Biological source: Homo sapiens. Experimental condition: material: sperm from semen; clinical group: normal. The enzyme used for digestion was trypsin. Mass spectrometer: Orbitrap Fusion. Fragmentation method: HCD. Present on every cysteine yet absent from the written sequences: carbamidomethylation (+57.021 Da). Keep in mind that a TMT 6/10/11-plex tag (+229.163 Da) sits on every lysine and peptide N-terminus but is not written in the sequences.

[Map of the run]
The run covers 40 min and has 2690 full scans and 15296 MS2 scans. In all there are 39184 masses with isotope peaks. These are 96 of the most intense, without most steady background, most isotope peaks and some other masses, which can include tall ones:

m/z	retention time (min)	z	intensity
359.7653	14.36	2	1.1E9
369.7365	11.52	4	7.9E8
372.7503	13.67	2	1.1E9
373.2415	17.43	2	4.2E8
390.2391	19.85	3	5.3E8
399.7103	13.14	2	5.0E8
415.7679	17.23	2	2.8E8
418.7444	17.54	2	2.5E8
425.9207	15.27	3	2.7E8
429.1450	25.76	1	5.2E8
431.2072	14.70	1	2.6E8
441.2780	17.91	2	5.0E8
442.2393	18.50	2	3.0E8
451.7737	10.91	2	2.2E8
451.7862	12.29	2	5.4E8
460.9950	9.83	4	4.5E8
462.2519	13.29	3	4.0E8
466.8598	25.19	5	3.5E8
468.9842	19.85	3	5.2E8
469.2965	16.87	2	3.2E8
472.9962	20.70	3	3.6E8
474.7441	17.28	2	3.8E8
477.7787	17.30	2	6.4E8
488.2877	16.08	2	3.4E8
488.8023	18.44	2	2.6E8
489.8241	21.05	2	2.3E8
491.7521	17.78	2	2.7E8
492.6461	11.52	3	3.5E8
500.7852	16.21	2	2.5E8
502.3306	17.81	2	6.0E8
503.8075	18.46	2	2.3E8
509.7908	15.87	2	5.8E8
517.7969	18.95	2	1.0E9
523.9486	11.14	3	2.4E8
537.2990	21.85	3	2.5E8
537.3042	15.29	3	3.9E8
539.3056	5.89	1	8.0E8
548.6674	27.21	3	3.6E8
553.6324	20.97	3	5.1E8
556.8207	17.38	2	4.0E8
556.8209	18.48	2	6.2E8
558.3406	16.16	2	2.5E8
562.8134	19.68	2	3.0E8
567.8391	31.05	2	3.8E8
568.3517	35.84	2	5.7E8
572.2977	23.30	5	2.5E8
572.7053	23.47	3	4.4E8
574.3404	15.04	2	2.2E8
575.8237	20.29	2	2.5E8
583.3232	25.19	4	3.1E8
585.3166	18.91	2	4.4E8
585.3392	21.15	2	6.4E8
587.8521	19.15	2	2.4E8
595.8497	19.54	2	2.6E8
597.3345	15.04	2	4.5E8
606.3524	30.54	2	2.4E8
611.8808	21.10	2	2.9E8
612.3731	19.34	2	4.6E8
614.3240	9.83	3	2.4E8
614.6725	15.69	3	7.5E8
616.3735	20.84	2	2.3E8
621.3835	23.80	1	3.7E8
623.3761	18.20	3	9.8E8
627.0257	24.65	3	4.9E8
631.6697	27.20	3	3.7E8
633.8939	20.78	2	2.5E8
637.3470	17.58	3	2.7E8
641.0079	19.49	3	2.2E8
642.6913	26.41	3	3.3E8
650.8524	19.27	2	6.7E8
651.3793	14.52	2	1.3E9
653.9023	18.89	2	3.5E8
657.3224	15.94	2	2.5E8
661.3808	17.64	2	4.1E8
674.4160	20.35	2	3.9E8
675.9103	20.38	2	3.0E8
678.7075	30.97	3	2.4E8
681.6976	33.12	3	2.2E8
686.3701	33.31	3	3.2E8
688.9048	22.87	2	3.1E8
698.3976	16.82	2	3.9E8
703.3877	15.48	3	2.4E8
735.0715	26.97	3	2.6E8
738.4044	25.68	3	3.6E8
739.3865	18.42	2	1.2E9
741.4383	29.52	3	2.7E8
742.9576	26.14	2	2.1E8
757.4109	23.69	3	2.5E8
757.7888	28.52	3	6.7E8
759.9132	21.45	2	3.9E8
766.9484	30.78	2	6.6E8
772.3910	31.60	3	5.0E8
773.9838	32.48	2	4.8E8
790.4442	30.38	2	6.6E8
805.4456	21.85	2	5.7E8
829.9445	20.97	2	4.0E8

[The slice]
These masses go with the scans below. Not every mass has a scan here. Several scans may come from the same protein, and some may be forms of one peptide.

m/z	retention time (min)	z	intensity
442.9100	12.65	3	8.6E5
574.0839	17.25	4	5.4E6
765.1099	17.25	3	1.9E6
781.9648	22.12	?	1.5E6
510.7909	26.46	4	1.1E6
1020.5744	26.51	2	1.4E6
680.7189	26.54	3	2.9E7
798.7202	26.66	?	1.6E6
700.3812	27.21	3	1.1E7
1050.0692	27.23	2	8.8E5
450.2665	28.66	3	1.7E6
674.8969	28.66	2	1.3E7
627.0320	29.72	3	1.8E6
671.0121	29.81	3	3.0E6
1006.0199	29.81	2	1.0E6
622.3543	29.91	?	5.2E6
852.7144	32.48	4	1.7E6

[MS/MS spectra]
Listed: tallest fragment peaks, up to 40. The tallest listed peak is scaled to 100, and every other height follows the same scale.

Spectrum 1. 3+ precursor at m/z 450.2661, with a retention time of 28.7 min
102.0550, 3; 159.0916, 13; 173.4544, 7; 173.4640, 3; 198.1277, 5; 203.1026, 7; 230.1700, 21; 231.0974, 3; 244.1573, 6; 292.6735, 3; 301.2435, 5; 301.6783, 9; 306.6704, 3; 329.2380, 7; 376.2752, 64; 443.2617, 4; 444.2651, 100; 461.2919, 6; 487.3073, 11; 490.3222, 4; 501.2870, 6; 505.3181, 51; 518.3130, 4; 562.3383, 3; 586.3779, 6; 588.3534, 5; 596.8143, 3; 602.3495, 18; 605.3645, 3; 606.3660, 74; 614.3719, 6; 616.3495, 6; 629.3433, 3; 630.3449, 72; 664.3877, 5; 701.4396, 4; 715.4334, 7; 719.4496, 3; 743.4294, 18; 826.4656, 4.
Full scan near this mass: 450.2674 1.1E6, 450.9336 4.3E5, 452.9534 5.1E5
Peak annotations: 102.0550: immonium E | 159.0916: immonium W | 203.1026: int TE-CO | 230.1700: intact tag | 231.0974: int TE | 244.1573: y(2)-H2O++ | 301.2435: a(1) | 329.2380: b(1) | 376.2752: y(1) | 444.2651: b(2) | 487.3073: y(2)-H2O | 505.3181: y(2) | 588.3534: y(3)-H2O | 602.3495: a(3) | 606.3660: y(3) | 630.3449: b(3) | 701.4396: y(4)-H2O | 715.4334: a(4) | 719.4496: y(4) | 743.4294: b(4) | 826.4656: b(5)-H2O
Top candidate: VDWLTEK
Confidence: 0.99
Other candidates: none in contention
From: Eukaryotic initiation factor 4A-I (EIF4A1, P60842) (or a close relative)

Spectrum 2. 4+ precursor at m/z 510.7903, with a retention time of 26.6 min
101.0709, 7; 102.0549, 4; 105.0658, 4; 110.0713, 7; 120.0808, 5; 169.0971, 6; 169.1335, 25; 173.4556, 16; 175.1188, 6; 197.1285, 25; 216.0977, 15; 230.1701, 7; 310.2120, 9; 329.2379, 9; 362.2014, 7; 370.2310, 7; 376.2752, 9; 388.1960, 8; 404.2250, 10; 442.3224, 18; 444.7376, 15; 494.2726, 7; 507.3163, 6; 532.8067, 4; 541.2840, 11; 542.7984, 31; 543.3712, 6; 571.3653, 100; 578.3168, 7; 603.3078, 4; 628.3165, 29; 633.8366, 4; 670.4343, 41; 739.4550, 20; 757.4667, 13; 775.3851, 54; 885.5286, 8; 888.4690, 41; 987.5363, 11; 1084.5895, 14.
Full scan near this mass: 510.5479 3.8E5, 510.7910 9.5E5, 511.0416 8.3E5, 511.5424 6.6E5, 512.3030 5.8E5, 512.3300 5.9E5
Peak annotations: 101.0709: immonium Q | 102.0549: immonium E | 110.0713: immonium H | 120.0808: immonium F | 169.0971: int AP | 169.1335: int PV-CO | 175.1188: y(1) | 197.1285: int PV | 216.0977: int SQ | 230.1701: intact tag | 310.2120: int PVI | 329.2379: b(1) | 362.2014: y(10)+++ | 388.1960: y(7)++ | 404.2250: y(4) | 442.3224: b(2) | 444.7376: y(8)++ | 494.2726: y(9)++ | 541.2840: y(5) | 542.7984: y(10)++ | 543.3712: a(3) | 571.3653: b(3) | 578.3168: y(11)++ | 628.3165: y(6) | 633.8366: y(12)-NH3++ | 670.4343: b(4) | 739.4550: b(5)-H2O | 757.4667: b(5) | 775.3851: y(7) | 885.5286: b(6) | 888.4690: y(8) | 987.5363: y(9) | 1084.5895: y(10)
Top candidate: VLEVSQAPVIFSHSAAR
Confidence: 0.99
Other candidates: none in contention
From: Dipeptidase 3 (DPEP3, Q9H4B8)

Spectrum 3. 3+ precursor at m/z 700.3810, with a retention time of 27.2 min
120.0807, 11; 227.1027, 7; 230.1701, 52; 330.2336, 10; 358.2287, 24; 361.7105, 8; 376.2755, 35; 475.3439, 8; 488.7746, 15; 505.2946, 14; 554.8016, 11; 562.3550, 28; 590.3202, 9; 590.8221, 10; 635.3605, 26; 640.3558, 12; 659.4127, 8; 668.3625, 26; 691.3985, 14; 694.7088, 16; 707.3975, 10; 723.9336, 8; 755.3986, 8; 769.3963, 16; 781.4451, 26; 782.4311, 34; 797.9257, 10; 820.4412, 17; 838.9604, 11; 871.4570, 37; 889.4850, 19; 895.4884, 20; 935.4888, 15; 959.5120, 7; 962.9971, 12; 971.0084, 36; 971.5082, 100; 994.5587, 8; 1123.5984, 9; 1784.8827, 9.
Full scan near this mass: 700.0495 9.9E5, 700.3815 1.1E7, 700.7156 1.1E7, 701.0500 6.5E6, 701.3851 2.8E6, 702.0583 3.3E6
Peak annotations: 120.0807: immonium F | 230.1701: intact tag | 330.2336: a(1) | 358.2287: b(1) | 376.2755: y(1) | 488.7746: y(5)++ | 505.2946: b(2) | 562.3550: y(2) | 640.3558: b(8)++ | 668.3625: b(3) | 691.3985: y(3) | 694.7088: prec-NH3+++ | 769.3963: b(10)++ | 781.4451: b(4) | 797.9257: y(10)++ | 820.4412: y(4) | 871.4570: y(11)++ | 895.4884: b(5) | 959.5120: y(5)-NH3 | 994.5587: b(6) | 1123.5984: b(7)
Top candidate: QFYINVEREEWK
Confidence: 0.99
Other candidates: none in contention
From: Eukaryotic initiation factor 4A-I (EIF4A1, P60842) (or a close relative)

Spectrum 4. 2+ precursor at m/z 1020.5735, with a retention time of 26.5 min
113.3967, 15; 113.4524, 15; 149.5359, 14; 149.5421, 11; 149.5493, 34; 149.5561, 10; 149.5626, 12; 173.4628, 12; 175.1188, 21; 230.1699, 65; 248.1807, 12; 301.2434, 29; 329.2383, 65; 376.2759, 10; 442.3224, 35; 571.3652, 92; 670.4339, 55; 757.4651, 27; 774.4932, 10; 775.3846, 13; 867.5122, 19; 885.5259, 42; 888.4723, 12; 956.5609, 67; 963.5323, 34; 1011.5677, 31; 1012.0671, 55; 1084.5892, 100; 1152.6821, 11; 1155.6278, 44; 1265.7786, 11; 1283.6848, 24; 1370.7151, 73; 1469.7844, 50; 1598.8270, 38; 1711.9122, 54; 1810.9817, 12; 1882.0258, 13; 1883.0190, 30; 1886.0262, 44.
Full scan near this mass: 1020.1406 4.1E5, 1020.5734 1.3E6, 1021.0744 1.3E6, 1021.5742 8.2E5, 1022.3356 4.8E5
Same neutral mass as scan 2, at another charge and at about the same time. Recurring here: scan 2's b(3), b(4), b(5), b(6), y(1), y(7), y(8) and y(10).
Peak annotations: 175.1188: y(1) | 230.1699: intact tag | 301.2434: a(1) | 329.2383: b(1) | 442.3224: b(2) | 571.3652: b(3) | 670.4339: b(4) | 757.4651: b(5) | 775.3846: y(7) | 867.5122: b(6)-H2O | 885.5259: b(6) | 888.4723: y(8) | 956.5609: b(7) | 1011.5677: prec-H2O++ | 1012.0671: prec-NH3++ | 1084.5892: y(10) | 1152.6821: b(9) | 1155.6278: y(11) | 1283.6848: y(12) | 1370.7151: y(13) | 1469.7844: y(14) | 1598.8270: y(15) | 1711.9122: y(16)
Top candidate: VLEVSQAPVIFSHSAAR
Confidence: 0.99
Other candidates: none in contention
From: Dipeptidase 3 (DPEP3, Q9H4B8)

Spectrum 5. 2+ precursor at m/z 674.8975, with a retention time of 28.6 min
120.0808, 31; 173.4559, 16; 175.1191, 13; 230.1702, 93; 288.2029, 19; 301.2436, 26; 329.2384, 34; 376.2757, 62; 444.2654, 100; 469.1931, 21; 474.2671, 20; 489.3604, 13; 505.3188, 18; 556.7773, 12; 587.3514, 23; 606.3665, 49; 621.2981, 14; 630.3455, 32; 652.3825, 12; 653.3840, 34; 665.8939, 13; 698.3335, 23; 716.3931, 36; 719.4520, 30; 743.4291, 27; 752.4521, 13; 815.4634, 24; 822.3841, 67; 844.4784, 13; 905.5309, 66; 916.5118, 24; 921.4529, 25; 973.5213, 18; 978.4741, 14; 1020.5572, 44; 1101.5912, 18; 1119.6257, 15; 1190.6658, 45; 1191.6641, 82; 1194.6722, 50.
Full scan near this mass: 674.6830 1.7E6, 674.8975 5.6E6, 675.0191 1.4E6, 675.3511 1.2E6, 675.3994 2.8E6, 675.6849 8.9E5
The same neutral mass as scan 1, in a different charge state and at about the same time. Shared peaks include that scan's b(1), b(2), b(3), b(4), y(1), y(2), y(3) and y(4).
Peak annotations: 230.1702: intact tag | 301.2436: a(1) | 329.2384: b(1) | 376.2757: y(1) | 444.2654: b(2) | 505.3188: y(2) | 606.3665: y(3) | 630.3455: b(3) | 665.8939: prec-H2O++ | 719.4520: y(4) | 743.4291: b(4) | 844.4784: b(5) | 905.5309: y(5) | 973.5213: b(6) | 1020.5572: y(6)
Top candidate: VDWLTEK
Confidence: 0.99
Other candidates: none in contention
From: Eukaryotic initiation factor 4A-I (EIF4A1, P60842) (or a close relative)

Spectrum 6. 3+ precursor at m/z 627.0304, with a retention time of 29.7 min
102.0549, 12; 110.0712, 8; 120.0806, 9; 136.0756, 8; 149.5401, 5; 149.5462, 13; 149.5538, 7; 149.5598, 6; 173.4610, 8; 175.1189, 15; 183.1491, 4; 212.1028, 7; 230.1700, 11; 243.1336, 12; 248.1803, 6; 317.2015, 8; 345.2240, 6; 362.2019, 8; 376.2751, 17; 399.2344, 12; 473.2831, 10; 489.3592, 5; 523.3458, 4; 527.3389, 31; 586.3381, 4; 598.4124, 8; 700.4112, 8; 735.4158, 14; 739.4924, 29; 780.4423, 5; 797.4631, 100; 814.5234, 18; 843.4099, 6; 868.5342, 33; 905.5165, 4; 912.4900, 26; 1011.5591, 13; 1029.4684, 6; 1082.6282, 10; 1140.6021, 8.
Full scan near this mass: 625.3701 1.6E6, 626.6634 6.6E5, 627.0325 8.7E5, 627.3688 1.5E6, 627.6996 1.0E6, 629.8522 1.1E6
Peak annotations: none
Top candidate: none found

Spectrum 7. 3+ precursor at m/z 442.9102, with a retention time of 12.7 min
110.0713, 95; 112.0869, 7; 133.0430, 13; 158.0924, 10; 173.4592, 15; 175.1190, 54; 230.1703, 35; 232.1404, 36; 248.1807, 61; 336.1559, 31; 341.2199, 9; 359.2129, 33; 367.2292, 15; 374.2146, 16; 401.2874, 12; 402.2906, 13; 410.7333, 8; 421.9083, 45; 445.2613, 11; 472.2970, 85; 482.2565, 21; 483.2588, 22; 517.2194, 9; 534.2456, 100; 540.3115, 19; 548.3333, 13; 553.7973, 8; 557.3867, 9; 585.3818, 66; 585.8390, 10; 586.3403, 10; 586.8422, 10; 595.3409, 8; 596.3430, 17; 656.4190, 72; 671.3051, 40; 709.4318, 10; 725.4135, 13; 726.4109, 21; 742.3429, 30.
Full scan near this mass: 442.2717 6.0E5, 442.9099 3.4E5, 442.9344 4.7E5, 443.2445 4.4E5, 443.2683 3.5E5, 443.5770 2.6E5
Peak annotations: 110.0713: immonium H | 112.0869: immonium R-NH3 | 133.0430: immonium C(cam) | 158.0924: y(1)-NH3 | 175.1190: y(1) | 230.1703: intact tag | 336.1559: y(5)++ | 359.2129: b(1) | 374.2146: y(3) | 472.2970: b(2) | 517.2194: y(4)-NH3 | 534.2456: y(4) | 557.3867: a(3) | 585.3818: b(3) | 656.4190: b(4) | 671.3051: y(5) | 742.3429: y(6)
Top candidate: ELIAHCQAR
Confidence: 0.99
Other candidates: none in contention
From: Aldo-keto reductase family 1 member A1 (AKR1A1, P14550)

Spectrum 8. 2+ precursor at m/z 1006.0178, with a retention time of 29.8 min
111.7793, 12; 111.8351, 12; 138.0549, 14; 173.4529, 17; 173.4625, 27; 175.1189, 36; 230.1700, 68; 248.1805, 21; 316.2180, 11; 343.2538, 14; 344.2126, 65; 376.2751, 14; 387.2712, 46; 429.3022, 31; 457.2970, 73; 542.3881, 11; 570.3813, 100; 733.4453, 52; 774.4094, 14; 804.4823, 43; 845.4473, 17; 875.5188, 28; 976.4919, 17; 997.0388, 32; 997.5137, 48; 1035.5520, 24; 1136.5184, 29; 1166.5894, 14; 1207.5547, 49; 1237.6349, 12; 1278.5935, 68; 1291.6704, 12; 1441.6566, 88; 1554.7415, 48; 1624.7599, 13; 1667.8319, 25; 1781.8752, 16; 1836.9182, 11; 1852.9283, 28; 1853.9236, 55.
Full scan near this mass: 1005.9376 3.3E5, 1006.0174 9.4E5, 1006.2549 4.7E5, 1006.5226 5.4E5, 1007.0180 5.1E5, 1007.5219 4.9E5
Peak annotations: 175.1189: y(1) | 230.1700: intact tag | 316.2180: a(1) | 344.2126: b(1) | 387.2712: y(3) | 429.3022: a(2) | 457.2970: b(2) | 542.3881: a(3) | 570.3813: b(3) | 733.4453: b(4) | 774.4094: y(7) | 804.4823: b(5) | 845.4473: y(8) | 875.5188: b(6) | 976.4919: y(9) | 997.5137: prec-NH3++ | 1035.5520: b(7) | 1136.5184: y(10) | 1166.5894: b(8) | 1207.5547: y(11) | 1237.6349: b(9) | 1278.5935: y(12) | 1441.6566: y(13) | 1554.7415: y(14) | 1624.7599: b(13) | 1667.8319: y(15) | 1836.9182: b(15)
Top candidate: NLLYAACMAGQSDVIR
Confidence: 0.99
Other candidates: none in contention
From: Ankyrin repeat domain-containing protein 45 (ANKRD45, Q5TZF3)

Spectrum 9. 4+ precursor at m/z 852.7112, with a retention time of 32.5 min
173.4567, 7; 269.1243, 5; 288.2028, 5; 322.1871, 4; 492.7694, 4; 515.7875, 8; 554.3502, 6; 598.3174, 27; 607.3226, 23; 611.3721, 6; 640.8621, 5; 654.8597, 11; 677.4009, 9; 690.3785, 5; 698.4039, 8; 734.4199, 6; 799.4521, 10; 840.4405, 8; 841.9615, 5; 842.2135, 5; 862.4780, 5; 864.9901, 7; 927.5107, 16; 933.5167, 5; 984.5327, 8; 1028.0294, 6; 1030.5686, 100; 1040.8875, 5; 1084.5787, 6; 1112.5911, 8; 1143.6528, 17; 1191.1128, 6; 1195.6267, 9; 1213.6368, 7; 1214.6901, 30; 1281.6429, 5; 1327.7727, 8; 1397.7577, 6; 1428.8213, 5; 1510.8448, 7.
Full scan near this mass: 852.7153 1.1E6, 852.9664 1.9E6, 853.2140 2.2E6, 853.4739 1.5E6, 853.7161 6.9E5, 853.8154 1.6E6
Peak annotations: 288.2028: y(2) | 611.3721: b(9)-NH3++ | 677.4009: b(10)++ | 840.4405: y(14)++ | 864.9901: b(13)++ | 1028.0294: y(17)++ | 1040.8875: b(25)+++ | 1281.6429: y(11)
Top candidate: VLTLSERPLDFLDLERPPTTPQNEEIR
Confidence: 0.60
Other candidates: none in contention
From: Mitochondrial fission factor (MFF, Q9GZY8), if the peptide is right

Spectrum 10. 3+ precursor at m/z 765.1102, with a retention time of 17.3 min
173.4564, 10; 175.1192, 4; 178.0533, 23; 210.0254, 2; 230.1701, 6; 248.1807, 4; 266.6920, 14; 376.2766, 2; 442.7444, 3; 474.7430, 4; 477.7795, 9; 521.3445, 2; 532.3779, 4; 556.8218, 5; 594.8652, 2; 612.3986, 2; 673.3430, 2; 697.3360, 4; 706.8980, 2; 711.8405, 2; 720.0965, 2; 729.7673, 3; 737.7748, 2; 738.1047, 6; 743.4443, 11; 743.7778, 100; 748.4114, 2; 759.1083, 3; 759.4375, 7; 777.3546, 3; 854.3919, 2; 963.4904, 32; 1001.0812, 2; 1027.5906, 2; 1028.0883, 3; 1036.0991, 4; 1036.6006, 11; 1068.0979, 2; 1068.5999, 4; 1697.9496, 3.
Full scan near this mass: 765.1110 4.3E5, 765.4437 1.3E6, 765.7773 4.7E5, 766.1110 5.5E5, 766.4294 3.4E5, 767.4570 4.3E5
Peak annotations: 175.1192: y(1) | 230.1701: intact tag | 266.6920: y(2)++ | 521.3445: b(6)++ | 532.3779: y(2) | 594.8652: b(7)++ | 743.7778: prec-CH4SO+++ | 759.1083: prec-H2O+++ | 759.4375: b(10)++ | 1697.9496: b(12)-CH4SO
Top candidate: KGVAINM(ox)VTEEDKR
Confidence: 0.90
Other candidates: none in contention
From: Eukaryotic initiation factor 4A-I (EIF4A1, P60842)

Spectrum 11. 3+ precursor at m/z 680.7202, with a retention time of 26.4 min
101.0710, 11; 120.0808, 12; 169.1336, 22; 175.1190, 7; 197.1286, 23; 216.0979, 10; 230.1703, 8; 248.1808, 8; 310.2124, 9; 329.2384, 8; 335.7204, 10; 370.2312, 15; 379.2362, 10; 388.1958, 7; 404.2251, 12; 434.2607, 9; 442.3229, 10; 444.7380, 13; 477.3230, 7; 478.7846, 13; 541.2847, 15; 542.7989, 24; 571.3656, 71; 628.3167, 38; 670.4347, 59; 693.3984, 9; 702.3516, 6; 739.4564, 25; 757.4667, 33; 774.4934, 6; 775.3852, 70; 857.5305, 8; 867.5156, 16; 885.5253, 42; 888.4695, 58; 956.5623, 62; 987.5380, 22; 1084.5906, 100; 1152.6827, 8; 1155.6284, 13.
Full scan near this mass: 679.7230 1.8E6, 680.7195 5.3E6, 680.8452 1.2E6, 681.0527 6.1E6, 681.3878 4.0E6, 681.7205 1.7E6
Same neutral mass as scan 4, in a different charge state and at about the same time. The peaks in common include scan 4's b(6), b(7), b(9), y(1), y(7), y(8), y(10) and y(11).
Peak annotations: 101.0710: immonium Q | 120.0808: immonium F | 169.1336: int PV-CO | 175.1190: y(1) | 197.1286: int PV | 216.0979: int SQ | 230.1703: intact tag | 310.2124: int PVI | 329.2384: b(1) | 388.1958: y(7)++ | 404.2251: y(4) | 442.3229: b(2) | 444.7380: y(8)++ | 541.2847: y(5) | 542.7989: y(10)++ | 571.3656: b(3) | 628.3167: y(6) | 670.4347: b(4) | 739.4564: b(5)-H2O | 757.4667: b(5) | 775.3852: y(7) | 857.5305: a(6) | 867.5156: b(6)-H2O | 885.5253: b(6) | 888.4695: y(8) | 956.5623: b(7) | 987.5380: y(9) | 1084.5906: y(10) | 1152.6827: b(9) | 1155.6284: y(11)
Top candidate: VLEVSQAPVIFSHSAAR
Confidence: 0.99
Other candidates: none in contention
From: Dipeptidase 3 (DPEP3, Q9H4B8)

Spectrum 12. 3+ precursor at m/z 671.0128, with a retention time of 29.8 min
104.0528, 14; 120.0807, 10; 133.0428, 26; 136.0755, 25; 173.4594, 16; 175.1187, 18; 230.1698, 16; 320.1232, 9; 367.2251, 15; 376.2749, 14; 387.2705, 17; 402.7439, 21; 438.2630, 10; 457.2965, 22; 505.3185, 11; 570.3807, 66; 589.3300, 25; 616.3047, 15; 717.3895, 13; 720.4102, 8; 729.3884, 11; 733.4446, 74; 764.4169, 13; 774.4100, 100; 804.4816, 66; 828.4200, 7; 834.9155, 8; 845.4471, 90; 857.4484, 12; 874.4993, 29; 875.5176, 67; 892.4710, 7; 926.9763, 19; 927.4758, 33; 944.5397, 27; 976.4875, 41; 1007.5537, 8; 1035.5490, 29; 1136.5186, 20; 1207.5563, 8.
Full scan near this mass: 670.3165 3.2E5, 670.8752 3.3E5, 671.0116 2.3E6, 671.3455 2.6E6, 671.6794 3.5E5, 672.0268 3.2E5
Same neutral mass as scan 8, in a different charge state and at about the same time. The peaks in common include scan 8's b(7), y(1), y(3), y(7), y(8), y(9), y(10) and y(11).
Peak annotations: 104.0528: immonium M | 133.0428: immonium C(cam) | 136.0755: immonium Y | 175.1187: y(1) | 230.1698: intact tag | 387.2705: y(3) | 457.2965: b(2) | 570.3807: b(3) | 589.3300: y(5) | 717.3895: y(6) | 733.4446: b(4) | 774.4100: y(7) | 804.4816: b(5) | 828.4200: y(8)-NH3 | 845.4471: y(8) | 875.5176: b(6) | 976.4875: y(9) | 1007.5537: a(7) | 1035.5490: b(7) | 1136.5186: y(10) | 1207.5563: y(11)
Top candidate: NLLYAACMAGQSDVIR
Confidence: 0.99
Other candidates: none in contention
From: Ankyrin repeat domain-containing protein 45 (ANKRD45, Q5TZF3)
Probably mixed in: IQAQFGPLAQLSPQER (3+, m/z 671.38): 616.3047: y(5) | 729.3884: y(6) | 857.4484: y(7) | 874.4993: b(6)

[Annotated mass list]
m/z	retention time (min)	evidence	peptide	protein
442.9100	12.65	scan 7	ELIAHCQAR	AKR1A1
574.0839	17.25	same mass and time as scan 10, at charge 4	KGVAINM(ox)VTEEDKR	EIF4A1
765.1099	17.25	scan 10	KGVAINM(ox)VTEEDKR	EIF4A1
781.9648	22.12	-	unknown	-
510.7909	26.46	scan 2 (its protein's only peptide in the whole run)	VLEVSQAPVIFSHSAAR	DPEP3 (rests on one peptide)
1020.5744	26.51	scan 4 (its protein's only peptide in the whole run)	VLEVSQAPVIFSHSAAR	DPEP3 (rests on one peptide)
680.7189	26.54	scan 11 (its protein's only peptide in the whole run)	VLEVSQAPVIFSHSAAR	DPEP3 (rests on one peptide)
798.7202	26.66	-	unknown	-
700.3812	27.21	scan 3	QFYINVEREEWK	EIF4A1 (or a close relative)
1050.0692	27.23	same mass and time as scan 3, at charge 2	QFYINVEREEWK	EIF4A1 (or a close relative)
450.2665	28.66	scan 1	VDWLTEK	EIF4A1 (or a close relative)
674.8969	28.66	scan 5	VDWLTEK	EIF4A1 (or a close relative)
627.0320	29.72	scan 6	unknown	-
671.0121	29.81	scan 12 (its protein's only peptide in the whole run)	NLLYAACMAGQSDVIR	ANKRD45 (rests on one peptide)
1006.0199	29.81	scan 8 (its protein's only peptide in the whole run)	NLLYAACMAGQSDVIR	ANKRD45 (rests on one peptide)
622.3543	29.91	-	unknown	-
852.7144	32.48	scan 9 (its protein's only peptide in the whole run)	VLTLSERPLDFLDLERPPTTPQNEEIR (uncertain)	MFF, if the peptide is right (rests on one peptide)

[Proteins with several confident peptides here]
- Scans 1, 3, 5 and 10: 3 peptides of Eukaryotic initiation factor 4A-I (EIF4A1, P60842). These scans cover residues 248-259, 285-291 and 369-382 of its 406 residues. 2 of the peptides could also come from a close relative.